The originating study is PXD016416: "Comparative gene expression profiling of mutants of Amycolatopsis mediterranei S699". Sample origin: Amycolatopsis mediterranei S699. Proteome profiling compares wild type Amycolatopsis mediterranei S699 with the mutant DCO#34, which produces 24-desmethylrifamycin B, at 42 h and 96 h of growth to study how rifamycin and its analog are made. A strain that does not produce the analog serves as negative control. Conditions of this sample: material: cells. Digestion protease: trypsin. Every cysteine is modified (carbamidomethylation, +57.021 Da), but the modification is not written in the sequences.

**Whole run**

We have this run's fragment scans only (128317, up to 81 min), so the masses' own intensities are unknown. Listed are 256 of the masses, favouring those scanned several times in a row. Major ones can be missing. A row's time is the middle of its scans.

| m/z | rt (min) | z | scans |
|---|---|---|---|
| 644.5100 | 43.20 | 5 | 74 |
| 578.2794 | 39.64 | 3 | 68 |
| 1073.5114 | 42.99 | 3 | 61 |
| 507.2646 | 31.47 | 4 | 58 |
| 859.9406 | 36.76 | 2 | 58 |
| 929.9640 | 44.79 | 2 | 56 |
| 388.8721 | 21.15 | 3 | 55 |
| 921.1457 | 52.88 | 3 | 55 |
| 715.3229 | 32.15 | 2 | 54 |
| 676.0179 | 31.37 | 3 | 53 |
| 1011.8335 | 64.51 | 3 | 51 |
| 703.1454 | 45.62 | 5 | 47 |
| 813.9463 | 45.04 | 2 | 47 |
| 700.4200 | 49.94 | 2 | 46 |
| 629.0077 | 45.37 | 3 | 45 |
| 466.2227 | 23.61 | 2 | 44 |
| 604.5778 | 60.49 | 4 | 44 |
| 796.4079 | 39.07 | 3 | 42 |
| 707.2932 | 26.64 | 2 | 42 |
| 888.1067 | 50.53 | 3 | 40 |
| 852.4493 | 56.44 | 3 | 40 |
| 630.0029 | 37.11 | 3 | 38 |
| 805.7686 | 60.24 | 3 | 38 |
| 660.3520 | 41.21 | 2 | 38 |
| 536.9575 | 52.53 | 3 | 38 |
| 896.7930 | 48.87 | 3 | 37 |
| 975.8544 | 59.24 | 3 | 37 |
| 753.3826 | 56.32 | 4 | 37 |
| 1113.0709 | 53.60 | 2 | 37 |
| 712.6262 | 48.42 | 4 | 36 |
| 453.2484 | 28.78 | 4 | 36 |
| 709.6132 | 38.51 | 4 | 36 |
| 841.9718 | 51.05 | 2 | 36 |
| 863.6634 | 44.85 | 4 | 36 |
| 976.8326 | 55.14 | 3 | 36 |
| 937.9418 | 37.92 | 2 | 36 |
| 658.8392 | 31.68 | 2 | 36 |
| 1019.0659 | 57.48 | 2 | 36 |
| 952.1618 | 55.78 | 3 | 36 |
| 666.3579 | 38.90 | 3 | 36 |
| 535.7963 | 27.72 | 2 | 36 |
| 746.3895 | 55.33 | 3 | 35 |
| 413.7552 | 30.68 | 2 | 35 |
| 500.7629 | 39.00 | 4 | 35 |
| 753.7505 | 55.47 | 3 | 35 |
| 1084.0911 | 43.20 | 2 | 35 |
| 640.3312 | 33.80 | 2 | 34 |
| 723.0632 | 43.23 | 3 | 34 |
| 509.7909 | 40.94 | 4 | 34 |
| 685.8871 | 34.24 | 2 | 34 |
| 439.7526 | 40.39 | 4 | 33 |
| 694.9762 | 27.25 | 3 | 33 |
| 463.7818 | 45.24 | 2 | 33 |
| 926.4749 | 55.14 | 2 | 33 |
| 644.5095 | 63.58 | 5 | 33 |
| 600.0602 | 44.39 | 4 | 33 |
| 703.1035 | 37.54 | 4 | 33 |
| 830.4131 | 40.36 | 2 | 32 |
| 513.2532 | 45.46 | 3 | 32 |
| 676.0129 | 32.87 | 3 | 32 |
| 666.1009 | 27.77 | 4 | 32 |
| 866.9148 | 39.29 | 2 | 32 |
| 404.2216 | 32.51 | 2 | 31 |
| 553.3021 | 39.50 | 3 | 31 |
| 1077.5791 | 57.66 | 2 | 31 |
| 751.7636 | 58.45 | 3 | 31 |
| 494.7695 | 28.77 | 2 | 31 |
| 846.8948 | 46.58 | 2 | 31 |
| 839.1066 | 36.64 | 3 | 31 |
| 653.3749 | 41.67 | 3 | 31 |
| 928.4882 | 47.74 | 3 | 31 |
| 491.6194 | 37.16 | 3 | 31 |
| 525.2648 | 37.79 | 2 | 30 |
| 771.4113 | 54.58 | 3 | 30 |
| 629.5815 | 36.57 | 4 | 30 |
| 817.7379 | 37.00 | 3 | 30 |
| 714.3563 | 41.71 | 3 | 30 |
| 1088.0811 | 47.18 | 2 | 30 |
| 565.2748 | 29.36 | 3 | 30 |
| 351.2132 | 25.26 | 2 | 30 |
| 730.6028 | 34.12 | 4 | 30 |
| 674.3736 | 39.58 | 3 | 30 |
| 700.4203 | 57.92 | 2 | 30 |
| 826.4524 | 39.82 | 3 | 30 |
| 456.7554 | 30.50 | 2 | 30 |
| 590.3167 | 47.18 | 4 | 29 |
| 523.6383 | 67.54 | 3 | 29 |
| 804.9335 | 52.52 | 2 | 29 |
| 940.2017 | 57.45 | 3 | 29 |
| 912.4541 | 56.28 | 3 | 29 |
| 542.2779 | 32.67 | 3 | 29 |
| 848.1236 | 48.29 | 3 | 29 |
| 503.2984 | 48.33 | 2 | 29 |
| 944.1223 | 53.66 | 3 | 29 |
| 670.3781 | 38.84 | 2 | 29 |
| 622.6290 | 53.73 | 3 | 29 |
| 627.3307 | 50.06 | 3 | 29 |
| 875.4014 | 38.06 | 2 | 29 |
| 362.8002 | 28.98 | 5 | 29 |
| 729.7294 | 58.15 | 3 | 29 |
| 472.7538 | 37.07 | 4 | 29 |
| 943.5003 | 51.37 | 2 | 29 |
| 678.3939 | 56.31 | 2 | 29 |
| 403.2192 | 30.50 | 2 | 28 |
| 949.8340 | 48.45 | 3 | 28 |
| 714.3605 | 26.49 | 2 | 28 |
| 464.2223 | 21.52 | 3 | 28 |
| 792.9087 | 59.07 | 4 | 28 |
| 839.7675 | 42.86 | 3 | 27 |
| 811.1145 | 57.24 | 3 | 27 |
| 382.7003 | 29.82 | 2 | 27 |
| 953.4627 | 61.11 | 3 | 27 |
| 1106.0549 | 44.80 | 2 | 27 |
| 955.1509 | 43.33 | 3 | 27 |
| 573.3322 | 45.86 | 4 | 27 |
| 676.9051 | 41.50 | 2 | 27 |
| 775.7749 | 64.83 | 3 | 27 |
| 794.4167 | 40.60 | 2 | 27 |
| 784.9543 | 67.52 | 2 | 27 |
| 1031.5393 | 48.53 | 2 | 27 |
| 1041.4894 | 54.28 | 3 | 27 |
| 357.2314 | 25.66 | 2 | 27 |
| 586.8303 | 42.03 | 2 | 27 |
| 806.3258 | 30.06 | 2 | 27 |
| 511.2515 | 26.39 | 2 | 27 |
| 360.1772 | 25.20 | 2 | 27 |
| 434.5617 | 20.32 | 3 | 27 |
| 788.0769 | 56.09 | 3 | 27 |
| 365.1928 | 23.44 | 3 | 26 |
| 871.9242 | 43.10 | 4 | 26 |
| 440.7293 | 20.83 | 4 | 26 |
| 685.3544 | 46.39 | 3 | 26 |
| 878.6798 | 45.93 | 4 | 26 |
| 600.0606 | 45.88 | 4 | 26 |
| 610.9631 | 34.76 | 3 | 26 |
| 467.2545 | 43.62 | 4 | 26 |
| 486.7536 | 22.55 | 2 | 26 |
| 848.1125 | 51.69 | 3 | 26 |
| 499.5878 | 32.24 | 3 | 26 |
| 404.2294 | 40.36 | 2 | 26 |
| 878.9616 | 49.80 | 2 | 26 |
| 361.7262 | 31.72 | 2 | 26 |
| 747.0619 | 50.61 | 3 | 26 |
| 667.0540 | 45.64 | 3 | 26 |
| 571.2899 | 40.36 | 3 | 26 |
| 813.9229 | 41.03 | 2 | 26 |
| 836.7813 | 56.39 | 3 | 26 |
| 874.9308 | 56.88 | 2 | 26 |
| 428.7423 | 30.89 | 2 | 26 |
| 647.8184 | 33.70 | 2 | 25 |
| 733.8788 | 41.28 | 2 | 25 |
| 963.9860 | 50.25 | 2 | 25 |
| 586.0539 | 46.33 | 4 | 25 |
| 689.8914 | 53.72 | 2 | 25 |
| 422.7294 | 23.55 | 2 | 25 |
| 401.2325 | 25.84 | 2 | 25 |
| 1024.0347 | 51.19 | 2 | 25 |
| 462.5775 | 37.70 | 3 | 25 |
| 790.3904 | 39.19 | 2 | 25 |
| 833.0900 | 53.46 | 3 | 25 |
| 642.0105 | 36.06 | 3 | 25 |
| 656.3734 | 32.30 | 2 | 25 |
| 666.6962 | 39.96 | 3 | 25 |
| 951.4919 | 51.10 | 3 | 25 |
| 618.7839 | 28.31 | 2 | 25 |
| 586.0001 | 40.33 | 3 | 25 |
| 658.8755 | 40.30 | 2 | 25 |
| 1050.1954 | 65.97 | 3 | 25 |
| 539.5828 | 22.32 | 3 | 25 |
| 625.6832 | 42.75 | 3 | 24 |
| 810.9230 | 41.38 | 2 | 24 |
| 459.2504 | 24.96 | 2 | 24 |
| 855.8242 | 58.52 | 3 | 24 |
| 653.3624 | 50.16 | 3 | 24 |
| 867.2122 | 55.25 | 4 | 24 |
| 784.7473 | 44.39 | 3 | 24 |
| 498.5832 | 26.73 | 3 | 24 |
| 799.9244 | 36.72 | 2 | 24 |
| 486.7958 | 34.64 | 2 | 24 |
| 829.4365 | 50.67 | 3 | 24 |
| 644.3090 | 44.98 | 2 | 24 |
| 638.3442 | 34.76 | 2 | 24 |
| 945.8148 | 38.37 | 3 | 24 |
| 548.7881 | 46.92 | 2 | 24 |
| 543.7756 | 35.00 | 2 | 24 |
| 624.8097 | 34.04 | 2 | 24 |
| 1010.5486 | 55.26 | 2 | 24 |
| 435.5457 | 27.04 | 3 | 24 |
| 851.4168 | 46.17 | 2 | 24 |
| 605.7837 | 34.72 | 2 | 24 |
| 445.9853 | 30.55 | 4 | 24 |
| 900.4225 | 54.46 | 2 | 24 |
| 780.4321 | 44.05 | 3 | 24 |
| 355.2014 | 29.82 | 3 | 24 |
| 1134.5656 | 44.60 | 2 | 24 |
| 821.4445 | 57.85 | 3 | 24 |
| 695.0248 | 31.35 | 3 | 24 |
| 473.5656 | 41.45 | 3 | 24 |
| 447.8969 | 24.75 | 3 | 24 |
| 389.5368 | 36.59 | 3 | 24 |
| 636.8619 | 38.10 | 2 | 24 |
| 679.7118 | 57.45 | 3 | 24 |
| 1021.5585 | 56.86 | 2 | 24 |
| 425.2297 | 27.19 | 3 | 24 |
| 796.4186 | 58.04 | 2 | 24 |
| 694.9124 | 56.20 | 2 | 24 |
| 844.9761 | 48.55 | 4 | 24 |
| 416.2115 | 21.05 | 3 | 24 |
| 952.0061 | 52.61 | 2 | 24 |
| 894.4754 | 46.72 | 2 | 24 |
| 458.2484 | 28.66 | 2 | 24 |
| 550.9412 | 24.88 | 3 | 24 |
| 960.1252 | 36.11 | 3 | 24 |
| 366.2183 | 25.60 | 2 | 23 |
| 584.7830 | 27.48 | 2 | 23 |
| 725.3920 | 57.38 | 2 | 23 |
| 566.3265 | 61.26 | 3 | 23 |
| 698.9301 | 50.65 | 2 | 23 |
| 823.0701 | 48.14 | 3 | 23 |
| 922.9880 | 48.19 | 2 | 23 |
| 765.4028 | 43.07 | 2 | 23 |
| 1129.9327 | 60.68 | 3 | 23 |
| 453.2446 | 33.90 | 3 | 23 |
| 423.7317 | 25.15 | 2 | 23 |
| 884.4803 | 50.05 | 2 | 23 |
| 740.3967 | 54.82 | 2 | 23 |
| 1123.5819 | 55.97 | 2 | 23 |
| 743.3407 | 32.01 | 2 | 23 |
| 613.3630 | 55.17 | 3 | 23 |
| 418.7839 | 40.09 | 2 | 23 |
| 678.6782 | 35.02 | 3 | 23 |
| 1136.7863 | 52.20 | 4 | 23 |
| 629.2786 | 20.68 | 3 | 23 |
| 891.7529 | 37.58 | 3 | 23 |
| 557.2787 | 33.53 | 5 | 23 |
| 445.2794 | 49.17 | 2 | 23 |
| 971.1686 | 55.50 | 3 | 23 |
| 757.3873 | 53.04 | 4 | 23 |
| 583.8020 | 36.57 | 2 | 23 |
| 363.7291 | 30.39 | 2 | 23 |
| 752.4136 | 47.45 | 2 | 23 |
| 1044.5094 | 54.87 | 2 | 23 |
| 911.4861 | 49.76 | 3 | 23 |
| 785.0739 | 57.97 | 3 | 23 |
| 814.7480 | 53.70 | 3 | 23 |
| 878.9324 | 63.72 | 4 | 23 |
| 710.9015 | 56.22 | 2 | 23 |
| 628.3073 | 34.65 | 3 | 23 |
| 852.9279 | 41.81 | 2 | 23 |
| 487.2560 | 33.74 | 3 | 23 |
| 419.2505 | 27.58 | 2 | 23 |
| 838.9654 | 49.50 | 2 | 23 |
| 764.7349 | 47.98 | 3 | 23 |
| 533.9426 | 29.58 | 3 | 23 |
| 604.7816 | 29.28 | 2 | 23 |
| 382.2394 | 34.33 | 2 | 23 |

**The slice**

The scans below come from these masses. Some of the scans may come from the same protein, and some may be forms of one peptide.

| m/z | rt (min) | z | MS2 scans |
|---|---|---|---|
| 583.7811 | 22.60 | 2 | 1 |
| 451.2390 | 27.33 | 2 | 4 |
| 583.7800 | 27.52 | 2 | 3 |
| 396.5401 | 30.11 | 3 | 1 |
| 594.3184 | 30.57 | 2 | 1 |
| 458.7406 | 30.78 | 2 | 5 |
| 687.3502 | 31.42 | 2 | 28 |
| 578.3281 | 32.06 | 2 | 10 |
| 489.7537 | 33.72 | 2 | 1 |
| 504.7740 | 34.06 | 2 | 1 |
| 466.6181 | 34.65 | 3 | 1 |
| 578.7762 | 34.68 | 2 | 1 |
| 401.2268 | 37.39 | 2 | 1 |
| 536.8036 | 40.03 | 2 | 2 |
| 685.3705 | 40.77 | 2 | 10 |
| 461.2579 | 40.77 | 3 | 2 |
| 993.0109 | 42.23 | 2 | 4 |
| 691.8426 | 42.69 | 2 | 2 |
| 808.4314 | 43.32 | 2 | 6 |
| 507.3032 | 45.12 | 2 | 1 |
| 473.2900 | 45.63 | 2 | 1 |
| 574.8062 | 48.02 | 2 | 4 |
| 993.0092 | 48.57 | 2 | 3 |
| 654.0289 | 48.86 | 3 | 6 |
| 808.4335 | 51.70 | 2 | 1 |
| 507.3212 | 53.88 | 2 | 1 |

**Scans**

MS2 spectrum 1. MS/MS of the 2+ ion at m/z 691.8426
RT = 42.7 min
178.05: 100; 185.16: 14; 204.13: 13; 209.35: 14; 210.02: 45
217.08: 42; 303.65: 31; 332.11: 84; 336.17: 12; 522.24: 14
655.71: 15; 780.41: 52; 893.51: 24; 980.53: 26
Labelled peaks: 204.13 [y(2) +GK]; 780.41 [y(8)]; 893.51 [y(9) +L]; 980.53 [y(10) +S]; 217.08 [b(2) +TD]; 332.11 [b(3) +D]
Peptide call: TDDASLATAFSVGK - 0.90
Protein: 3-hydroxyacyl-CoA dehydrogenase (RAM_13365, A0A9R0NV08)

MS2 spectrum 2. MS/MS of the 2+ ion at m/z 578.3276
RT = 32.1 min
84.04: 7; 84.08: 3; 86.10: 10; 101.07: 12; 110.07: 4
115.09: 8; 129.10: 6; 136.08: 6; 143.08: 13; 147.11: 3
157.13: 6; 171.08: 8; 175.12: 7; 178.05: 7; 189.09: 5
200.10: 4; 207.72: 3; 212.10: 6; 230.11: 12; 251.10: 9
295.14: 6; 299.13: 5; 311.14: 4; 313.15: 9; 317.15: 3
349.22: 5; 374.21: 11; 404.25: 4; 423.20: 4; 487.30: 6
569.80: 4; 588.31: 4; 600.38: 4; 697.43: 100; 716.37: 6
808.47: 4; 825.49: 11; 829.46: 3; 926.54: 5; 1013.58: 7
Labelled peaks: 175.12 [y(1) +R]; 374.21 [y(4) +GAA]; 487.30 [y(5) +L]; 600.38 [y(6) +L]; 697.43 [y(7) +P]; 349.22 [y(7)++]; 825.49 [y(8) +Q]; 926.54 [y(9) +T]; 1013.58 [y(10) +S]; 143.08 [b(2) +AA]; 230.11 [b(3) +S]; 808.47 [y(8)-NH3]; 212.10 [b(3)-H2O]; 313.15 [b(4)-H2O]; 115.09 [a(2)]; 171.08 [int ST-H2O]; 189.09 [int ST]; 200.10 [int GAA]; 299.13 [int STQ-H2O]; 317.15 [int STQ]; 84.04 [immonium Q-NH3]; 86.10 [immonium L/I]; 101.07 [immonium Q]
Peptide call: AASTQPLLGAAR - 0.99
Protein: Aspartate--tRNA(Asp/Asn) ligase (aspS, A0A9R0U866)

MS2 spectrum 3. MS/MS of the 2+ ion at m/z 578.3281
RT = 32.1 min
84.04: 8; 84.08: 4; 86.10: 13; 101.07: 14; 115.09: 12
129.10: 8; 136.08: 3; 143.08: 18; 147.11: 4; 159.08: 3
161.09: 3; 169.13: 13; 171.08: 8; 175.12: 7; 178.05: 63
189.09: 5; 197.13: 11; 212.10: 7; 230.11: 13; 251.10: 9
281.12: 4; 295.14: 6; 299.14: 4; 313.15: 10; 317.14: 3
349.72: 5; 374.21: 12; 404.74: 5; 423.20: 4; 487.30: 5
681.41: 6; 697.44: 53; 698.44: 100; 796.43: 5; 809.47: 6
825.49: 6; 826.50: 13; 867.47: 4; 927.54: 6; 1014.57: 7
The same precursor as scan 2 and at about the same time. The peaks in common include scan 2's b(2), b(3), y(1), y(4), y(5), y(7) and y(8).
Labelled peaks: 175.12 [y(1) +R]; 374.21 [y(4) +GAA]; 487.30 [y(5) +L]; 697.44 [y(7) +PL]; 825.49 [y(8) +Q]; 143.08 [b(2) +AA]; 230.11 [b(3) +S]; 212.10 [b(3)-H2O]; 313.15 [b(4)-H2O]; 115.09 [a(2)]; 299.14 [int STQ-H2O]; 317.14 [int STQ]; 84.04 [immonium Q-NH3]; 86.10 [immonium L/I]; 101.07 [immonium Q]
Peptide call: AASTQPLLGAAR - 0.99
Protein: Aspartate--tRNA(Asp/Asn) ligase (aspS, A0A9R0U866)

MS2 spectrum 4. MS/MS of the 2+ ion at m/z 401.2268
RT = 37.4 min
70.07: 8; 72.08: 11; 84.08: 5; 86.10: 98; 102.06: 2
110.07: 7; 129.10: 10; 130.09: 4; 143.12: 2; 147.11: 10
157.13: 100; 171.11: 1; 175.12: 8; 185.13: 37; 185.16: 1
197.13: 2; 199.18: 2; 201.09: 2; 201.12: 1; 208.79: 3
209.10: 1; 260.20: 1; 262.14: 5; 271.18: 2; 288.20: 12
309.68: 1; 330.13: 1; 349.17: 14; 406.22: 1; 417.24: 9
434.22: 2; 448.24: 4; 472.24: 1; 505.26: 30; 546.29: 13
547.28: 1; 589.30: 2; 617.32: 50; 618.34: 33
Labelled peaks: 175.12 [y(1) +R]; 288.20 [y(2) +I]; 417.24 [y(3) +E]; 546.29 [y(4) +E]; 617.32 [y(5) +A]; 185.13 [b(2) +AI]; 271.18 [y(2)-NH3]; 157.13 [a(2)]; 201.09 [int AE]; 330.13 [int AEE]; 86.10 [immonium L/I]; 102.06 [immonium E]
Peptide call: AIAEEIR - 0.60; or ALAEELR - 0.35
Leucine and isoleucine cannot be told apart here.
Protein: 3-hydroxyacyl-CoA dehydrogenase (RAM_13365, A0A9R0NV08)
Likely interfering peptide: ALIGVSDK (2+, m/z 401.74): 147.11 [y(1)]; 262.14 [y(2)]; 349.17 [y(3)]; 448.24 [y(4)]; 505.26 [y(5)]; 618.34 [y(6)]

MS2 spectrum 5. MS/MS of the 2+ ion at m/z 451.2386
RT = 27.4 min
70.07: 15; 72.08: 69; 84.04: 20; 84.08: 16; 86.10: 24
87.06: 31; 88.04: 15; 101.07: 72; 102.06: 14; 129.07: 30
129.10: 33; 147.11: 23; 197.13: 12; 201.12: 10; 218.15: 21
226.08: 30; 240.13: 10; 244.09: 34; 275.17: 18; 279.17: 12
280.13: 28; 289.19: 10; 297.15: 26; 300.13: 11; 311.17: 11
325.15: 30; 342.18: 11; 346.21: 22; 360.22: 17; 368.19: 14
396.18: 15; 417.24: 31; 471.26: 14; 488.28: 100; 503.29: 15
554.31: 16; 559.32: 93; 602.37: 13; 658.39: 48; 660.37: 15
Labelled peaks: 147.11 [y(1) +K]; 218.15 [y(2) +A]; 275.17 [y(3) +G]; 346.21 [y(4) +A]; 417.24 [y(5) +A]; 488.28 [y(6) +A]; 559.32 [y(7) +A]; 658.39 [y(8) +V]; 244.09 [b(2) +EN]; 129.10 [y(1)-H2O]; 201.12 [y(2)-NH3]; 471.26 [y(6)-NH3]; 226.08 [b(2)-H2O]; 325.15 [b(3)-H2O]; 396.18 [b(4)-H2O]; 102.06 [a(1)]; 101.07 [int AG-CO]; 129.07 [int AG]; 72.08 [immonium V]; 84.04 [immonium E-H2O]; 84.08 [immonium K-NH3]; 87.06 [immonium N]
Peptide call: ENVAAAAGAK - 0.99
Protein: Aspartate--tRNA(Asp/Asn) ligase (aspS, A0A9R0U866)

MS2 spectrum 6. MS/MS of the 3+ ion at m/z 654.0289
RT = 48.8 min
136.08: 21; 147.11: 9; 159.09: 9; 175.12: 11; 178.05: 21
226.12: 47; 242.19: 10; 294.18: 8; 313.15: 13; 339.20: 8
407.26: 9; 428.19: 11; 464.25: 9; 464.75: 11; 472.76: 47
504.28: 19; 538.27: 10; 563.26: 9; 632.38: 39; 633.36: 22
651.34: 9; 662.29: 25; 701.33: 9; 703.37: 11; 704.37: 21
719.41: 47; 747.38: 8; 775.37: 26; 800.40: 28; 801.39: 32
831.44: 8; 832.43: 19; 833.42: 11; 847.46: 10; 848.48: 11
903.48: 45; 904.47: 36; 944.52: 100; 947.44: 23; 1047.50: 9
Labelled peaks: 147.11 [y(1) +K]; 294.18 [y(2) +F]; 407.26 [y(3) +L]; 632.38 [y(5) +PQ]; 719.41 [y(6) +S]; 847.46 [y(7) +Q]; 944.52 [y(8) +P]; 472.76 [y(8)++]; 242.19 [b(2) +LK]; 832.43 [b(7)]; 903.48 [b(8) +A]; 464.25 [y(8)-NH3++]; 704.37 [b(13)-H2O++]; 226.12 [int PQ]; 313.15 [int PQS]; 339.20 [int LPQ]; 428.19 [int PGSW]; 538.27 [int PQSPQ]; 651.34 [int PQSPQL]; 662.29 [int PGSWYA]; 136.08 [immonium Y]; 159.09 [immonium W]
Peptide call: LKPGSWYALPQSPQLFK - 0.99
Protein: Aspartate--tRNA(Asp/Asn) ligase (aspS, A0A9R0U866)
Likely interfering peptide: SLHDTFVIVDEAQSLER (3+, m/z 653.67): 175.12 [y(1)]; 504.28 [y(4)]; 701.33 [b(6)]; 703.37 [y(6)]; 800.40 [b(7)]; 947.44 [y(8)]

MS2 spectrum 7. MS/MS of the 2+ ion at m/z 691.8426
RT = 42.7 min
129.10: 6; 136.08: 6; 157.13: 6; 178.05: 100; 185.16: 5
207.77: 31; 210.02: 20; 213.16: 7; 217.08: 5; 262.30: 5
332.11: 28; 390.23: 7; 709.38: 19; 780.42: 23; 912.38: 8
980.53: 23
Same precursor as scan 1 and at about the same time. Recurring here: scan 1's b(2), b(3), y(8) and y(10).
Labelled peaks: 390.23 [y(4)]; 709.38 [y(7) +TAF]; 780.42 [y(8) +A]; 980.53 [y(10) +SL]; 217.08 [b(2) +TD]; 332.11 [b(3) +D]; 129.10 [y(1)-H2O]
Peptide call: TDDASLATAFSVGK - 0.90
Protein: 3-hydroxyacyl-CoA dehydrogenase (RAM_13365, A0A9R0NV08)

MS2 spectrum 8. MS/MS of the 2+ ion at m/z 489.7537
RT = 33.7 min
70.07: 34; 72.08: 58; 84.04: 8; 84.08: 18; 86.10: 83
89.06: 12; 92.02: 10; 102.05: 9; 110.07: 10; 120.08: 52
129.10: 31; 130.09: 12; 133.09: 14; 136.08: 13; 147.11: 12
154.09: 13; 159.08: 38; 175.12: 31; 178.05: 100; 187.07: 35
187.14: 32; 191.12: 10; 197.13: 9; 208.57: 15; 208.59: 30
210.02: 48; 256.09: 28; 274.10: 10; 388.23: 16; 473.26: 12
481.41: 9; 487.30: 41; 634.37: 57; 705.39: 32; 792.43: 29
Labelled peaks: 175.12 [y(1) +R]; 388.23 [y(3) +VN]; 487.30 [y(4) +V]; 634.37 [y(5) +F]; 705.39 [y(6) +A]; 792.43 [y(7) +S]; 187.07 [b(2) +DA]; 274.10 [b(3) +S]; 256.09 [b(3)-H2O]; 159.08 [a(2)]; 72.08 [immonium V]; 120.08 [immonium F]
Peptide call: DASAFVVNR - 0.99
Protein: 3-hydroxyacyl-CoA dehydrogenase (RAM_13365, A0A9R0NV08)

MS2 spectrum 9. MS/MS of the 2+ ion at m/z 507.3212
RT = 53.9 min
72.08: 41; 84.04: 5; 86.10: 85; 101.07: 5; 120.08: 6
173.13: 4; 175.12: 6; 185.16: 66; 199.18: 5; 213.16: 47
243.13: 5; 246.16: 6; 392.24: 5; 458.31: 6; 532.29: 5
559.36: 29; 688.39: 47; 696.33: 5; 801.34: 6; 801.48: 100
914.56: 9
Labelled peaks: 175.12 [y(1) +R]; 246.16 [y(2) +A]; 458.31 [y(4) +LV]; 559.36 [y(5) +T]; 688.39 [y(6) +E]; 801.48 [y(7) +L]; 914.56 [y(8) +L]; 213.16 [b(2) +VL]; 392.24 [y(7)-H2O++]; 185.16 [a(2)]; 243.13 [int LE]; 72.08 [immonium V]; 84.04 [immonium E-H2O]; 86.10 [immonium L/I]
Peptide call: VLLETLVAR - 0.99
Protein: Cytochrome P450 (RAM_27760, A0A9R0P0M4)

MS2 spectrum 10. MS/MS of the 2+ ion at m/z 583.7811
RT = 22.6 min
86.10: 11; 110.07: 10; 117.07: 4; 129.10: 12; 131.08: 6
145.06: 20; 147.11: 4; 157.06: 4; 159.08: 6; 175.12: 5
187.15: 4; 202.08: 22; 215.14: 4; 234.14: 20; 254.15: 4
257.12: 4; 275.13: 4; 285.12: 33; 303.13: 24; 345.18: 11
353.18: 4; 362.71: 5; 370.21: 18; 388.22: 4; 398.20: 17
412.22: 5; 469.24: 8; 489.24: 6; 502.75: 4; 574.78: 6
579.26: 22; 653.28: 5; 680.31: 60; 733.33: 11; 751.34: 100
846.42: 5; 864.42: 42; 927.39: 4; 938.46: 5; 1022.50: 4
Labelled peaks: 147.11 [y(1) +K]; 234.14 [y(2) +S]; 579.26 [y(5) +SEE]; 680.31 [y(6) +T]; 751.34 [y(7) +A]; 864.42 [y(8) +L]; 1022.50 [y(10) +GT]; 145.06 [b(2) +SG]; 202.08 [b(3) +G]; 303.13 [b(4) +T]; 129.10 [y(1)-H2O]; 345.18 [y(3)-H2O]; 733.33 [y(7)-H2O]; 846.42 [y(8)-H2O]; 502.75 [y(10)-H2O++]; 285.12 [b(4)-H2O]; 398.20 [b(5)-H2O]; 469.24 [b(6)-H2O]; 117.07 [a(2)]; 275.13 [a(4)]; 574.78 [prec-H2O++]; 131.08 [int GT-CO]; 159.08 [int GT]; 187.15 [int TL-CO]; 215.14 [int TL]; 86.10 [immonium L/I]
Peptide call: SGGTLATSEESK - 0.99
Protein: NUDIX hydrolase (RAM_40665, A0A9R0P5I8)

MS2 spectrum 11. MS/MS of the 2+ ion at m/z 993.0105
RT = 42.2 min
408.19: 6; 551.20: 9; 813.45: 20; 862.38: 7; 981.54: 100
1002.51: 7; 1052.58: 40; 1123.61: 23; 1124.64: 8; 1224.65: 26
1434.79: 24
Labelled peaks: 813.45 [y(7)]; 981.54 [y(9) +PA]; 1052.58 [y(10) +A]; 1123.61 [y(11) +A]; 1224.65 [y(12) +T]; 1434.79 [y(14) +PL]; 551.20 [b(6)]; 862.38 [b(9) +PLT]
Peptide call: TGGGYDPLTAAPAPITAQQR - 0.90
Protein: Aspartate--tRNA(Asp/Asn) ligase (aspS, A0A9R0U866)

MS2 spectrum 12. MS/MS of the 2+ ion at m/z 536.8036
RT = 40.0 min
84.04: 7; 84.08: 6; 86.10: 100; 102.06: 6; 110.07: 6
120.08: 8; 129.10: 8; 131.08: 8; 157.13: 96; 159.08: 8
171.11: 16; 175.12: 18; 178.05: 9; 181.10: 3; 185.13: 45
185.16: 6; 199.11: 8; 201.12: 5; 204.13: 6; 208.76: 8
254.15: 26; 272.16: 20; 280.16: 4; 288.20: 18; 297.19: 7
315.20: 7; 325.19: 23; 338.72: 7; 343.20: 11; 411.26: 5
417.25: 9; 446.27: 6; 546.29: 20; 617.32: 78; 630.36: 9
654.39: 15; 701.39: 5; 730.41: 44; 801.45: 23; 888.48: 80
Labelled peaks: 175.12 [y(1) +R]; 288.20 [y(2) +I]; 417.25 [y(3) +E]; 546.29 [y(4) +E]; 617.32 [y(5) +A]; 730.41 [y(6) +I]; 801.45 [y(7) +A]; 888.48 [y(8) +S]; 185.13 [b(2) +AL]; 272.16 [b(3) +S]; 343.20 [b(4) +A]; 254.15 [b(3)-H2O]; 325.19 [b(4)-H2O]; 157.13 [a(2)]; 315.20 [a(4)]; 131.08 [int SA-CO]; 159.08 [int SA]; 201.12 [int LS]; 84.04 [immonium E-H2O]; 86.10 [immonium L/I]; 102.06 [immonium E]
Peptide call: ALSAIAEEIR - 0.99
Protein: 3-hydroxyacyl-CoA dehydrogenase (RAM_13365, A0A9R0NV08)

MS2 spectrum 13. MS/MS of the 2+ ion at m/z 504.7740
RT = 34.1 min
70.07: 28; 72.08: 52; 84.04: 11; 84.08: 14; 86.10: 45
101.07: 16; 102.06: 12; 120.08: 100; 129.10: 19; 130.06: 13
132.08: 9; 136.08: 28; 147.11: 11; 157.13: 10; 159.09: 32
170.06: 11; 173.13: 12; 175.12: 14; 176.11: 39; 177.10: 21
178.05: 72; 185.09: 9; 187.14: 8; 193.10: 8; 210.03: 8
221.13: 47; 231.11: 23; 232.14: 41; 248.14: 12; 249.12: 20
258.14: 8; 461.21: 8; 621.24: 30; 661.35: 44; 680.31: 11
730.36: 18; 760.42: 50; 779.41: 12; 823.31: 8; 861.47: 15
Labelled peaks: 147.11 [y(1) +K]; 661.35 [y(6)]; 760.42 [y(7) +V]; 861.47 [y(8) +T]; 249.12 [b(2) +FT]; 129.10 [y(1)-H2O]; 231.11 [b(2)-H2O]; 221.13 [a(2)]; 72.08 [immonium V]; 84.04 [immonium E-H2O]; 84.08 [immonium K-NH3]; 86.10 [immonium L/I]; 102.06 [immonium E]; 120.08 [immonium F]
Peptide call: FTVSENLAK - 0.99
Protein: 3-hydroxyacyl-CoA dehydrogenase (RAM_13365, A0A9R0NV08)

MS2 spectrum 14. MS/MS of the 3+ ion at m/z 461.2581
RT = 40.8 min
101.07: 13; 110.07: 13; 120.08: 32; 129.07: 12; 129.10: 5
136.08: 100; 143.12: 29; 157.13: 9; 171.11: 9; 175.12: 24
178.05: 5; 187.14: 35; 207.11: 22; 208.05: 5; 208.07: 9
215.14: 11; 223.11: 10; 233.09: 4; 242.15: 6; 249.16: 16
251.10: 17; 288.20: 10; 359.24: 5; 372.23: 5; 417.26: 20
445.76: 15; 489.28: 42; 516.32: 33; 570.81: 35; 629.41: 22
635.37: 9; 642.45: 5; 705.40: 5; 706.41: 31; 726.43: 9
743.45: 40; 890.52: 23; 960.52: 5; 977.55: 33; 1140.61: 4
Labelled peaks: 175.12 [y(1) +R]; 417.26 [y(3) +NK]; 516.32 [y(4) +V]; 629.41 [y(5) +L]; 743.45 [y(6) +N]; 372.23 [y(6)++]; 890.52 [y(7) +F]; 445.76 [y(7)++]; 977.55 [y(8) +S]; 489.28 [y(8)++]; 1140.61 [y(9) +Y]; 570.81 [y(9)++]; 129.07 [b(2) +AG]; 242.15 [b(3) +L]; 726.43 [y(6)-NH3]; 960.52 [y(8)-NH3]; 101.07 [a(2)]; 143.12 [int GL-CO]; 171.11 [int GL]; 223.11 [int YS-CO]; 233.09 [int YS-H2O]; 251.10 [int YS]; 120.08 [immonium F]; 136.08 [immonium Y]
Peptide call: AGLYSFNLVNKR - 0.99
Protein: 3-hydroxyacyl-CoA dehydrogenase (RAM_13365, A0A9R0NV08)

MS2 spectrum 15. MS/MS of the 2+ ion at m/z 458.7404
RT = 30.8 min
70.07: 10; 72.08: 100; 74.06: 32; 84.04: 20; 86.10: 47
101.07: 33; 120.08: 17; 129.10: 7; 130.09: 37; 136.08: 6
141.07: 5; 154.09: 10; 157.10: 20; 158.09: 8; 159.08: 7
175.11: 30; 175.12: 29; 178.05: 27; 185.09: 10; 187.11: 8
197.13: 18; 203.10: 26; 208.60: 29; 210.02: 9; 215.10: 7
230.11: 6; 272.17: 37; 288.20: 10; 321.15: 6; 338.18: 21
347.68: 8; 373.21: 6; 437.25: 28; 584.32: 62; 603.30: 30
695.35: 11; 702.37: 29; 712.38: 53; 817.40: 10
Labelled peaks: 175.12 [y(1) +R]; 603.30 [y(5)]; 702.37 [y(6) +V]; 817.40 [y(7) +D]; 215.10 [b(2) +VD]; 158.09 [y(1)-NH3]; 187.11 [a(2)]; 72.08 [immonium V]; 84.04 [immonium E-H2O]; 86.10 [immonium L/I]
Peptide call: VDVGEEIR - 0.98
Protein: Aspartate--tRNA(Asp/Asn) ligase (aspS, A0A9R0U866)

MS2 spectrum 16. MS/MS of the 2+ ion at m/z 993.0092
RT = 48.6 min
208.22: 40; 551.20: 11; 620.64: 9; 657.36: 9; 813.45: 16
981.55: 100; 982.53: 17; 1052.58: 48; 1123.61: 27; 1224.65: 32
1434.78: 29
The same precursor as scan 11, but 6 min later. Recurring here: scan 11's b(6), y(7), y(9), y(10), y(11), y(12) and y(14).
Labelled peaks: 813.45 [y(7)]; 981.55 [y(9) +PA]; 1052.58 [y(10) +A]; 1123.61 [y(11) +A]; 1224.65 [y(12) +T]; 1434.78 [y(14) +PL]; 551.20 [b(6)]
Peptide call: TGGGYDPLTAAPAPITAQQR - 0.90
Protein: Aspartate--tRNA(Asp/Asn) ligase (aspS, A0A9R0U866)

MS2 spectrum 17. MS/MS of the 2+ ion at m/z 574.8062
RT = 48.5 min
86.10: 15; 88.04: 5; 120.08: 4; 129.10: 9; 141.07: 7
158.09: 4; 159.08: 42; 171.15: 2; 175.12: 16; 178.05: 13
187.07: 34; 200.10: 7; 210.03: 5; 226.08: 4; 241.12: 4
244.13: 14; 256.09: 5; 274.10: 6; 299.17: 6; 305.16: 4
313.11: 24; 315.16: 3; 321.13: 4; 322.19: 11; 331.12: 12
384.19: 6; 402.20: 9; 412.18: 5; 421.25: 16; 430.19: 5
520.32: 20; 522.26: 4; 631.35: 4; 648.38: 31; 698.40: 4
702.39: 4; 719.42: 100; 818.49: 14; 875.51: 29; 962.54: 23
Labelled peaks: 175.12 [y(1) +R]; 322.19 [y(2) +F]; 421.25 [y(3) +V]; 520.32 [y(4) +V]; 648.38 [y(5) +Q]; 719.42 [y(6) +A]; 818.49 [y(7) +V]; 875.51 [y(8) +G]; 962.54 [y(9) +S]; 187.07 [b(2) +DA]; 274.10 [b(3) +S]; 331.12 [b(4) +G]; 430.19 [b(5) +V]; 158.09 [y(1)-NH3]; 305.16 [y(2)-NH3]; 631.35 [y(5)-NH3]; 702.39 [y(6)-NH3]; 256.09 [b(3)-H2O]; 313.11 [b(4)-H2O]; 412.18 [b(5)-H2O]; 88.04 [a(1)]; 159.08 [a(2)]; 402.20 [a(5)]; 200.10 [int AQ]; 244.13 [int SGV]; 299.17 [int VAQ]; 315.16 [int ASGV]; 120.08 [immonium F]
Peptide call: DASGVAQVVFR - 0.99
Protein: Aspartate--tRNA(Asp/Asn) ligase (aspS, A0A9R0U866)

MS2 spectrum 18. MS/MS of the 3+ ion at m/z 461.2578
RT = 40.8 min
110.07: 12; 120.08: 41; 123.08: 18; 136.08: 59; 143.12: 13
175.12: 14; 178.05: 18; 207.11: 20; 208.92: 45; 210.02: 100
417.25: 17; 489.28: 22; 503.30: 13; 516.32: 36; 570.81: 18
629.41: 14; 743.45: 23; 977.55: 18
The same precursor as scan 14 and at about the same time. Recurring here: scan 14's y(1), y(3), y(4), y(5), y(6), y(8), y(8)++ and y(9)++.
Labelled peaks: 175.12 [y(1) +R]; 417.25 [y(3) +NK]; 516.32 [y(4) +V]; 629.41 [y(5) +L]; 743.45 [y(6) +N]; 977.55 [y(8) +SF]; 489.28 [y(8)++]; 570.81 [y(9)++ +Y]; 120.08 [immonium F]; 136.08 [immonium Y]
Peptide call: AGLYSFNLVNKR - 0.99
Protein: 3-hydroxyacyl-CoA dehydrogenase (RAM_13365, A0A9R0NV08)

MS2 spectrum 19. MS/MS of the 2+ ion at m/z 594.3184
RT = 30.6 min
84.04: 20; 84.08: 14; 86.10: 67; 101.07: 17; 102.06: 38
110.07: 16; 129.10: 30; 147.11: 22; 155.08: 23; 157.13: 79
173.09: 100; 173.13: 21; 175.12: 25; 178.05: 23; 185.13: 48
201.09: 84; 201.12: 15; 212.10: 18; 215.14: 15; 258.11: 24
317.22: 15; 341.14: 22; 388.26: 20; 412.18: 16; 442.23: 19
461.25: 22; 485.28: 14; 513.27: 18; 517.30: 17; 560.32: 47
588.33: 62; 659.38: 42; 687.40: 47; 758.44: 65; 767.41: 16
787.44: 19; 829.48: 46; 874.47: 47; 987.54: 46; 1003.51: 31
Labelled peaks: 147.11 [y(1) +K]; 317.22 [y(3) +AV]; 388.26 [y(4) +A]; 517.30 [y(5) +E]; 588.33 [y(6) +A]; 687.40 [y(7) +V]; 758.44 [y(8) +A]; 829.48 [y(9) +A]; 987.54 [y(11) +GT]; 201.09 [b(2) +AE]; 258.11 [b(3) +G]; 129.10 [y(1)-H2O]; 485.28 [y(11)-H2O++]; 341.14 [b(4)-H2O]; 412.18 [b(5)-H2O]; 173.09 [a(2)]; 84.04 [immonium E-H2O]; 84.08 [immonium K-NH3]; 102.06 [immonium E]
Peptide call: AEGTAAVAEAAVK - 0.99
Protein: 3-oxoadipate enol-lactonase (RAM_09450, A0A9R0U7C4)

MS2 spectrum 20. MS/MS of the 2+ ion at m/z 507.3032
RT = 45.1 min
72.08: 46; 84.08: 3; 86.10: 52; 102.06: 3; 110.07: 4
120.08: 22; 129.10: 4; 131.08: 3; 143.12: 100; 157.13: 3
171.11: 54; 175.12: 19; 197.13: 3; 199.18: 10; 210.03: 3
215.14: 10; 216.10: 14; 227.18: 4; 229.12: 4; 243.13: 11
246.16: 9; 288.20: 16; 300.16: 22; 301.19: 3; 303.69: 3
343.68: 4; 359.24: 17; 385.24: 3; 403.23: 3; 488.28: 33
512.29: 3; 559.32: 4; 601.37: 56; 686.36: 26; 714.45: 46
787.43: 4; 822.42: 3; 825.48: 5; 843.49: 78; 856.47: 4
Labelled peaks: 175.12 [y(1) +R]; 246.16 [y(2) +A]; 359.24 [y(3) +L]; 488.28 [y(4) +E]; 601.37 [y(5) +L]; 301.19 [y(5)++]; 714.45 [y(6) +L]; 843.49 [y(7) +E]; 171.11 [b(2) +AV]; 300.16 [b(3) +E]; 825.48 [y(7)-H2O]; 143.12 [a(2)]; 199.18 [int LL-CO]; 215.14 [int EL-CO]; 227.18 [int LL]; 229.12 [int VE]; 243.13 [int EL]; 72.08 [immonium V]; 86.10 [immonium L/I]; 102.06 [immonium E]
Peptide call: AVELLELAR - 0.99
Protein: 3-hydroxyacyl-CoA dehydrogenase (RAM_13365, A0A9R0NV08)

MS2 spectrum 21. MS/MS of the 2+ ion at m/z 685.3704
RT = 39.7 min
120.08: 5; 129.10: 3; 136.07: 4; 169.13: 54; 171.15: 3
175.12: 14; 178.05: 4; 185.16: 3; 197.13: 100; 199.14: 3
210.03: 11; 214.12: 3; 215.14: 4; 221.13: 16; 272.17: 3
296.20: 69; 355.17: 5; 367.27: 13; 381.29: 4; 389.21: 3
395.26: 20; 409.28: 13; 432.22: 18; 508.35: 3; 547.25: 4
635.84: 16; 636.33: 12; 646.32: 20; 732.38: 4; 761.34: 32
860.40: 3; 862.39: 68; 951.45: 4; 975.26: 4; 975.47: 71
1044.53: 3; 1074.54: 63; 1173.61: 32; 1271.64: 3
Labelled peaks: 175.12 [y(1) +R]; 432.22 [y(3) +QE]; 547.25 [y(4) +D]; 646.32 [y(5) +V]; 761.34 [y(6) +D]; 862.39 [y(7) +T]; 975.47 [y(8) +L]; 1074.54 [y(9) +V]; 1173.61 [y(10) +V]; 635.84 [y(11)++ +P]; 197.13 [b(2) +VP]; 296.20 [b(3) +V]; 395.26 [b(4) +V]; 508.35 [b(5) +L]; 169.13 [a(2)]; 367.27 [a(4)]; 171.15 [int VV-CO]; 199.14 [int VV]; 215.14 [int LT]; 409.28 [int PVVL]
Peptide call: VPVVLTDVDQER - 0.99
Protein: 3-hydroxyacyl-CoA dehydrogenase (RAM_13365, A0A9R0NV08)

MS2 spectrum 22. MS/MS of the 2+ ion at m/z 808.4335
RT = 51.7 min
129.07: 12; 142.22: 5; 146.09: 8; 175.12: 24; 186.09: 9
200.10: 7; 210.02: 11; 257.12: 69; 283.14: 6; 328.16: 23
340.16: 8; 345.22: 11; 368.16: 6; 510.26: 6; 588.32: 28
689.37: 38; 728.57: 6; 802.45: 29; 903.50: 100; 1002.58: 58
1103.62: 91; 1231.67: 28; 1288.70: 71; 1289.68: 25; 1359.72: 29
Labelled peaks: 175.12 [y(1) +R]; 345.22 [y(3) +VA]; 588.32 [y(5) +GW]; 689.37 [y(6) +T]; 802.45 [y(7) +L]; 903.50 [y(8) +T]; 1002.58 [y(9) +V]; 1103.62 [y(10) +T]; 1231.67 [y(11) +Q]; 1288.70 [y(12) +G]; 1359.72 [y(13) +A]; 129.07 [b(2) +AG]; 257.12 [b(3) +Q]; 328.16 [b(4) +A]; 368.16 [b(5)-NH3]; 186.09 [int GQ]; 200.10 [int QA]
Peptide call: AGQAGQTVTLTGWVAR - 0.99
Protein: Aspartate--tRNA(Asp/Asn) ligase (aspS, A0A9R0U866)

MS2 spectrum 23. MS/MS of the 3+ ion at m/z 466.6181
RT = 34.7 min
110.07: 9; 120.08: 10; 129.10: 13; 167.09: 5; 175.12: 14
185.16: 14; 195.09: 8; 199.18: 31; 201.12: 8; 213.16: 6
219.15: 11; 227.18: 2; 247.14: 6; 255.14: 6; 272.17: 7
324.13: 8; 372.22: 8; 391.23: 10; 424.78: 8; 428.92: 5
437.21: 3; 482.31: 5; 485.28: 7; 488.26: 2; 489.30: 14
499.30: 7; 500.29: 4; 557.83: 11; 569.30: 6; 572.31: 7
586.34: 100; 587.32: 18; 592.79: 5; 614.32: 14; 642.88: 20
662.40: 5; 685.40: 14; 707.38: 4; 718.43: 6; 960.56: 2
Labelled peaks: 175.12 [y(1) +R]; 272.17 [y(2) +P]; 482.31 [y(4) +PI]; 424.78 [y(7)++ +IPR]; 489.30 [y(8)++ +E]; 557.83 [y(9)++ +H]; 372.22 [y(9)+++]; 586.34 [y(10)++ +G]; 391.23 [y(10)+++]; 642.88 [y(11)++ +I]; 428.92 [y(11)+++]; 227.18 [b(2) +LI]; 255.14 [y(2)-NH3]; 718.43 [y(6)-NH3]; 960.56 [y(8)-NH3]; 199.18 [a(2)]; 167.09 [int GH-CO]; 195.09 [int GH]; 324.13 [int GHE]; 110.07 [immonium H]
Peptide call: LIGHEIPRPIPR - 0.99
Protein: Aspartate--tRNA(Asp/Asn) ligase (aspS, A0A9R0U866)

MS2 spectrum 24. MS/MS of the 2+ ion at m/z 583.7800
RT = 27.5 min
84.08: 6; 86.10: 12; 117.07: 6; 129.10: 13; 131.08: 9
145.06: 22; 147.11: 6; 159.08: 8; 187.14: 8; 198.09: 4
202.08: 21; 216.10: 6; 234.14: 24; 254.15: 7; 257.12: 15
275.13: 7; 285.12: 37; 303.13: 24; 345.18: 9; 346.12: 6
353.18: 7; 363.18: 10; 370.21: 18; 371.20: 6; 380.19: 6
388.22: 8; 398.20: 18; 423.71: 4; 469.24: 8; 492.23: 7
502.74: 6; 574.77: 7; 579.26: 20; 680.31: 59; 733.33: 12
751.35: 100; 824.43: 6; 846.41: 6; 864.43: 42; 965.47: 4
Same precursor as scan 10, but 5 min later. The peaks in common include that scan's b(3), b(4), y(1), y(2), y(5), y(6), y(7) and y(8).
Labelled peaks: 147.11 [y(1) +K]; 234.14 [y(2) +S]; 363.18 [y(3) +E]; 492.23 [y(4) +E]; 579.26 [y(5) +S]; 680.31 [y(6) +T]; 751.35 [y(7) +A]; 864.43 [y(8) +L]; 965.47 [y(9) +T]; 145.06 [b(2) +SG]; 202.08 [b(3) +G]; 303.13 [b(4) +T]; 129.10 [y(1)-H2O]; 345.18 [y(3)-H2O]; 733.33 [y(7)-H2O]; 423.71 [y(8)-H2O++]; 502.74 [y(10)-H2O++]; 285.12 [b(4)-H2O]; 398.20 [b(5)-H2O]; 469.24 [b(6)-H2O]; 117.07 [a(2)]; 275.13 [a(4)]; 574.77 [prec-H2O++]; 131.08 [int GT-CO]; 159.08 [int GT]; 198.09 [int GGT-H2O]; 216.10 [int GGT]; 346.12 [int SEE]; 84.08 [immonium K-NH3]; 86.10 [immonium L/I]
Peptide call: SGGTLATSEESK - 0.99
Protein: NUDIX hydrolase (RAM_40665, A0A9R0P5I8)

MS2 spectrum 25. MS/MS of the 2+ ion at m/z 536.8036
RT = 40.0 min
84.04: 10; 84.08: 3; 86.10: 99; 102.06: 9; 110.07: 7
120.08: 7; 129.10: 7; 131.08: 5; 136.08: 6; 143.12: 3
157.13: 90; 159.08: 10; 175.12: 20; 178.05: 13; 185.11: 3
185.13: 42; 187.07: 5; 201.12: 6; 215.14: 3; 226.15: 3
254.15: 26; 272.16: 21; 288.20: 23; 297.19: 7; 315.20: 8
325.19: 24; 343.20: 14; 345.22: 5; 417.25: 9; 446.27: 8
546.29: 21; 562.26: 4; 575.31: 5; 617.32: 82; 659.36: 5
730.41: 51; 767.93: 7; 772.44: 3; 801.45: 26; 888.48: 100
Same precursor as scan 12 and at about the same time. The peaks in common include scan 12's y(1), y(2), y(3), y(4), y(5), y(6), y(7) and y(8).
Labelled peaks: 175.12 [y(1) +R]; 288.20 [y(2) +I]; 417.25 [y(3) +E]; 546.29 [y(4) +E]; 617.32 [y(5) +A]; 730.41 [y(6) +I]; 801.45 [y(7) +A]; 888.48 [y(8) +S]; 185.13 [b(2) +AL]; 272.16 [b(3) +S]; 343.20 [b(4) +A]; 254.15 [b(3)-H2O]; 325.19 [b(4)-H2O]; 157.13 [a(2)]; 315.20 [a(4)]; 131.08 [int SA-CO]; 159.08 [int SA]; 201.12 [int LS]; 84.04 [immonium E-H2O]; 86.10 [immonium L/I]; 102.06 [immonium E]
Peptide call: ALSAIAEEIR - 0.99
Protein: 3-hydroxyacyl-CoA dehydrogenase (RAM_13365, A0A9R0NV08)

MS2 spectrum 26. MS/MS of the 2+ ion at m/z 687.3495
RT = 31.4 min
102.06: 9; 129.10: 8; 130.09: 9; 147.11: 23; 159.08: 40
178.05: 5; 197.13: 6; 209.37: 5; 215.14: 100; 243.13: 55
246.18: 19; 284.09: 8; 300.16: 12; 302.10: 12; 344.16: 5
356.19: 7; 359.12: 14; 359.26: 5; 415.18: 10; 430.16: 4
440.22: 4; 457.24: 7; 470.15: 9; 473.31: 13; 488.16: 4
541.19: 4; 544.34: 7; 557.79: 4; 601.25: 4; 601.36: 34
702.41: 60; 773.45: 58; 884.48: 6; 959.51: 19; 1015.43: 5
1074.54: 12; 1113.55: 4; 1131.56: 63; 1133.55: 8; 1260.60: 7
Labelled peaks: none made
Peptide call: not identified

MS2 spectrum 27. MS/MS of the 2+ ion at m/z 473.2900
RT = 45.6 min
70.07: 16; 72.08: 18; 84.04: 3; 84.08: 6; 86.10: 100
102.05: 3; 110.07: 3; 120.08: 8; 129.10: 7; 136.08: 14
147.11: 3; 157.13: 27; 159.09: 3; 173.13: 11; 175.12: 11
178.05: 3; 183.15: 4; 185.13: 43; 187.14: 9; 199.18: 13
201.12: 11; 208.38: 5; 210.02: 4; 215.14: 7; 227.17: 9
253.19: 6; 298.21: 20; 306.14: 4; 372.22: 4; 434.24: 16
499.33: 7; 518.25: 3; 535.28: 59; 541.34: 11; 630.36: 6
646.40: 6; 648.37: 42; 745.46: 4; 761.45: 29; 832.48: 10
Labelled peaks: 175.12 [y(1) +R]; 434.24 [y(4) +TTG]; 535.28 [y(5) +T]; 648.37 [y(6) +L]; 761.45 [y(7) +L]; 832.48 [y(8) +A]; 185.13 [b(2) +LA]; 298.21 [b(3) +L]; 518.25 [y(5)-NH3]; 630.36 [y(6)-H2O]; 372.22 [y(7)-H2O++]; 157.13 [a(2)]; 187.14 [int LT-CO]; 199.18 [int LL-CO]; 215.14 [int LT]; 227.17 [int LL]; 86.10 [immonium L/I]
Peptide call: LALLTTTGR - 0.99
Protein: Nitroreductase family deazaflavin-dependent oxidoreductase (RAM_30420, A0A9R0UB13)

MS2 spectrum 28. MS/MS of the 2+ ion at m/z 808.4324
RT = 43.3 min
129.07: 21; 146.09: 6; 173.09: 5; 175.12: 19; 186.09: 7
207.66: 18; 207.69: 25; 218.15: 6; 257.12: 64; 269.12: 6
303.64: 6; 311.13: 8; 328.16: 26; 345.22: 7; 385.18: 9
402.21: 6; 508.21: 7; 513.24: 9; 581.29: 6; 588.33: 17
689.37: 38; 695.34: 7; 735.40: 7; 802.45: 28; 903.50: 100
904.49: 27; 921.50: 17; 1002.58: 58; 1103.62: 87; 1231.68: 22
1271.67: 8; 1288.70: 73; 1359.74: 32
The same precursor as scan 22, but 8 min earlier. Shared peaks include scan 22's y(6), y(7), y(8), y(9), y(10), y(11), y(12) and y(13).
Labelled peaks: 175.12 [y(1) +R]; 345.22 [y(3) +VA]; 689.37 [y(6) +TGW]; 802.45 [y(7) +L]; 903.50 [y(8) +T]; 1002.58 [y(9) +V]; 1103.62 [y(10) +T]; 1231.68 [y(11) +Q]; 1288.70 [y(12) +G]; 1359.74 [y(13) +A]; 129.07 [b(2) +AG]; 257.12 [b(3) +Q]; 328.16 [b(4) +A]; 385.18 [b(5) +G]; 513.24 [b(6) +Q]; 1271.67 [y(12)-NH3]; 735.40 [y(14)-H2O++]; 311.13 [b(4)-NH3]; 695.34 [b(8)-H2O]; 186.09 [int GQ]
Peptide call: AGQAGQTVTLTGWVAR - 0.99
Protein: Aspartate--tRNA(Asp/Asn) ligase (aspS, A0A9R0U866)

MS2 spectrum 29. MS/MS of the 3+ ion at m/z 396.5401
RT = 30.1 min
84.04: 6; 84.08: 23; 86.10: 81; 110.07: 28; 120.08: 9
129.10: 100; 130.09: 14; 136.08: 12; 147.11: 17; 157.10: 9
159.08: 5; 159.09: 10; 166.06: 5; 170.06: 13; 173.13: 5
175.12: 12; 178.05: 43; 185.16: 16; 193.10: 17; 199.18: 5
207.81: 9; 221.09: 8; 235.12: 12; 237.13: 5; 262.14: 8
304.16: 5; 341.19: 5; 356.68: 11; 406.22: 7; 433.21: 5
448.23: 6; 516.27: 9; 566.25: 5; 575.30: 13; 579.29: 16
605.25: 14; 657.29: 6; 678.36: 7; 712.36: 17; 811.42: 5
Labelled peaks: 147.11 [y(1) +K]; 262.14 [y(2) +D]; 575.30 [y(5) +AEI]; 712.36 [y(6) +H]; 356.68 [y(6)++]; 811.42 [y(7) +V]; 406.22 [y(7)++]; 516.27 [y(9)++ +GY]; 157.10 [b(2) +GV]; 130.09 [y(1)-NH3]; 129.10 [a(2)]; 193.10 [int GY-CO]; 221.09 [int GY]; 237.13 [int VH]; 84.04 [immonium E-H2O]; 84.08 [immonium K-NH3]; 86.10 [immonium L/I]; 110.07 [immonium H]; 136.08 [immonium Y]
Peptide call: GVGYVHAEIDK - 0.99
Protein: 3-hydroxyacyl-CoA dehydrogenase (RAM_13365, A0A9R0NV08)

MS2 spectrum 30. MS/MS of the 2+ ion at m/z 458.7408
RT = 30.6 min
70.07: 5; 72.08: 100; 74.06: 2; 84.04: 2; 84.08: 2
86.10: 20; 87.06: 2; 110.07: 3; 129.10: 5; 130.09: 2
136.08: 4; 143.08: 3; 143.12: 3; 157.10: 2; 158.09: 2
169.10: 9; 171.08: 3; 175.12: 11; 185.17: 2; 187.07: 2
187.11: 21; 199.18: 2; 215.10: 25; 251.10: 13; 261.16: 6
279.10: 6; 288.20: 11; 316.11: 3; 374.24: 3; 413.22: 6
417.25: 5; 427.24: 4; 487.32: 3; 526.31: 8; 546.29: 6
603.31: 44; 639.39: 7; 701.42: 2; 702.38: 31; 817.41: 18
The same precursor as scan 15 and at about the same time. Shared peaks include scan 15's b(2), y(1), y(5), y(6) and y(7).
Labelled peaks: 175.12 [y(1) +R]; 288.20 [y(2) +I]; 417.25 [y(3) +E]; 546.29 [y(4) +E]; 603.31 [y(5) +G]; 702.38 [y(6) +V]; 817.41 [y(7) +D]; 215.10 [b(2) +VD]; 158.09 [y(1)-NH3]; 187.11 [a(2)]; 129.10 [int VG-CO]; 157.10 [int VG]; 187.07 [int GE]; 316.11 [int GEE]; 72.08 [immonium V]; 84.04 [immonium E-H2O]; 86.10 [immonium L/I]
Peptide call: VDVGEEIR - 0.99
Protein: Aspartate--tRNA(Asp/Asn) ligase (aspS, A0A9R0U866)

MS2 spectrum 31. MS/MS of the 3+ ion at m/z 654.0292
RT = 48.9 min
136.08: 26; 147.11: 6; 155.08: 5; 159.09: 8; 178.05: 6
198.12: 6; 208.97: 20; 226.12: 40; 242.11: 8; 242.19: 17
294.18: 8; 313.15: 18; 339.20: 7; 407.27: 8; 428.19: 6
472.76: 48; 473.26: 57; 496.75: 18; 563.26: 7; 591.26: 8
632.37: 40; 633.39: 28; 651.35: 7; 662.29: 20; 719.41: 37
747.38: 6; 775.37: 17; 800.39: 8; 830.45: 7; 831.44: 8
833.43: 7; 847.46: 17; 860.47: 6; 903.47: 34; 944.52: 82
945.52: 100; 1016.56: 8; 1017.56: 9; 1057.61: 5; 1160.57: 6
The same precursor as scan 6 and at about the same time. Recurring here: that scan's y(1), y(2), y(3), y(5), y(6), y(7), y(8) and y(8)++.
Labelled peaks: 147.11 [y(1) +K]; 294.18 [y(2) +F]; 407.27 [y(3) +L]; 632.37 [y(5) +PQ]; 719.41 [y(6) +S]; 847.46 [y(7) +Q]; 944.52 [y(8) +P]; 472.76 [y(8)++]; 1057.61 [y(9) +L]; 242.19 [b(2) +LK]; 903.47 [b(8)]; 1016.56 [b(9) +L]; 830.45 [y(7)-NH3]; 651.35 [b(6)-H2O]; 155.08 [int PG]; 198.12 [int PQ-CO]; 226.12 [int PQ]; 242.11 [int PGS]; 313.15 [int PQS]; 339.20 [int LPQ]; 591.26 [int PGSWY]; 662.29 [int PGSWYA]; 136.08 [immonium Y]; 159.09 [immonium W]; 473.26 [y(8)++ isotope]; 1017.56 [b(9) isotope]
Peptide call: LKPGSWYALPQSPQLFK - 0.99
Protein: Aspartate--tRNA(Asp/Asn) ligase (aspS, A0A9R0U866)

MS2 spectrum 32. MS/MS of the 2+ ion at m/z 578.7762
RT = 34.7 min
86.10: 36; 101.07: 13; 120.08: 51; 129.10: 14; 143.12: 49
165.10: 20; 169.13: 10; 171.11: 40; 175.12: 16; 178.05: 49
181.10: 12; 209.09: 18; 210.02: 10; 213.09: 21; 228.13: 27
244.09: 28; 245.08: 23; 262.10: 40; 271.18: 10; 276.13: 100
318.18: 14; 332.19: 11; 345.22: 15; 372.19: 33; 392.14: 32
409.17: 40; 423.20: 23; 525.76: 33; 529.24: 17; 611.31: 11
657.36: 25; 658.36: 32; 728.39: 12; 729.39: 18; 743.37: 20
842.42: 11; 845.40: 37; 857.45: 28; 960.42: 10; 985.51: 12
Labelled peaks: 175.12 [y(1) +R]; 845.40 [y(7)]; 423.20 [y(7)++]; 960.42 [y(8) +D]; 529.24 [y(9)++ +P]; 271.18 [y(2)-NH3]; 169.13 [a(2)]; 86.10 [immonium L/I]
Peptide call: VPDPSDEEIR - 0.90
Protein: Carbon-monoxide dehydrogenase small subunit (RAM_09740, A0A9R0U7B1)
Likely interfering peptide: GLGAGAAPEVGQK (2+, m/z 577.81): 171.11 [b(2)]; 228.13 [b(3)]; 332.19 [y(3)]; 657.36 [y(6)]; 728.39 [y(7)]

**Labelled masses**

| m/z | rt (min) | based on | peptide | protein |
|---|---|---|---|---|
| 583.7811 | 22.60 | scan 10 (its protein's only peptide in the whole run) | SGGTLATSEESK | NUDIX hydrolase (A0A9R0P5I8) (rests on one peptide) |
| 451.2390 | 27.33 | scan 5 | ENVAAAAGAK | aspS |
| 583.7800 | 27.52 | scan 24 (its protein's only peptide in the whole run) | SGGTLATSEESK | NUDIX hydrolase (A0A9R0P5I8) (rests on one peptide) |
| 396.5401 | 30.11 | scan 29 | GVGYVHAEIDK | 3-hydroxyacyl-CoA dehydrogenase (A0A9R0NV08) |
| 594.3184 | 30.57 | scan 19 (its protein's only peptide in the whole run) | AEGTAAVAEAAVK | 3-oxoadipate enol-lactonase (A0A9R0U7C4) (rests on one peptide) |
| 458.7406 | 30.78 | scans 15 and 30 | VDVGEEIR | aspS |
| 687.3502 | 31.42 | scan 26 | no label | - |
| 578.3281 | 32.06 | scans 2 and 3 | AASTQPLLGAAR | aspS |
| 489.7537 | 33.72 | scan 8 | DASAFVVNR | 3-hydroxyacyl-CoA dehydrogenase (A0A9R0NV08) |
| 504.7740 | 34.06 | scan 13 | FTVSENLAK | 3-hydroxyacyl-CoA dehydrogenase (A0A9R0NV08) |
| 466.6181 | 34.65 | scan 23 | LIGHEIPRPIPR | aspS |
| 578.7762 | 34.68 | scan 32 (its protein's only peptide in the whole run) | VPDPSDEEIR | Carbon-monoxide dehydrogenase small subunit (A0A9R0U7B1) (rests on one peptide) |
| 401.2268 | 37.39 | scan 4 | AIAEEIR (I or L uncertain) | 3-hydroxyacyl-CoA dehydrogenase (A0A9R0NV08) |
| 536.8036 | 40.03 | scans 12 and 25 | ALSAIAEEIR | 3-hydroxyacyl-CoA dehydrogenase (A0A9R0NV08) |
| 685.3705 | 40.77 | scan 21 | VPVVLTDVDQER | 3-hydroxyacyl-CoA dehydrogenase (A0A9R0NV08) |
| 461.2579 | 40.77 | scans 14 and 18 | AGLYSFNLVNKR | 3-hydroxyacyl-CoA dehydrogenase (A0A9R0NV08) |
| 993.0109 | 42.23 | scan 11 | TGGGYDPLTAAPAPITAQQR | aspS |
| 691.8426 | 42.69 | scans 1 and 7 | TDDASLATAFSVGK | 3-hydroxyacyl-CoA dehydrogenase (A0A9R0NV08) |
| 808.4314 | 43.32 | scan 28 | AGQAGQTVTLTGWVAR | aspS |
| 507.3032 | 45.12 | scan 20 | AVELLELAR | 3-hydroxyacyl-CoA dehydrogenase (A0A9R0NV08) |
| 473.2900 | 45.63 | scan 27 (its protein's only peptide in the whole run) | LALLTTTGR | Nitroreductase family deazaflavin-dependent oxidoreductase (A0A9R0UB13) (rests on one peptide) |
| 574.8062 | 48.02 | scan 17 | DASGVAQVVFR | aspS |
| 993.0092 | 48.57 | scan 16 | TGGGYDPLTAAPAPITAQQR | aspS |
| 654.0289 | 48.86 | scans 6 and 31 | LKPGSWYALPQSPQLFK | aspS |
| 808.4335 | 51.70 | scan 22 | AGQAGQTVTLTGWVAR | aspS |
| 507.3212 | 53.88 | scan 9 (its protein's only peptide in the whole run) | VLLETLVAR | Cytochrome P450 (A0A9R0P0M4) (rests on one peptide) |

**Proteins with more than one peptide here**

- Scans 1, 4, 7, 8, 12, 13, 14, 18, 20, 21, 25 and 29: 9 peptides of 3-hydroxyacyl-CoA dehydrogenase (RAM_13365, A0A9R0NV08). These scans cover residues 270-278, 304-315, 356-367, 371-381, 488-501, 512-520, 582-590 and 634-643 of its 703 residues.
- Scans 2, 3, 5, 6, 11, 15, 16, 17, 22, 23, 28, 30 and 31: 8 peptides of Aspartate--tRNA(Asp/Asn) ligase (aspS, A0A9R0U866). These scans cover residues 12-27, 41-51, 115-122, 183-199, 259-270, 369-378, 390-401 and 557-576 of its 591 residues.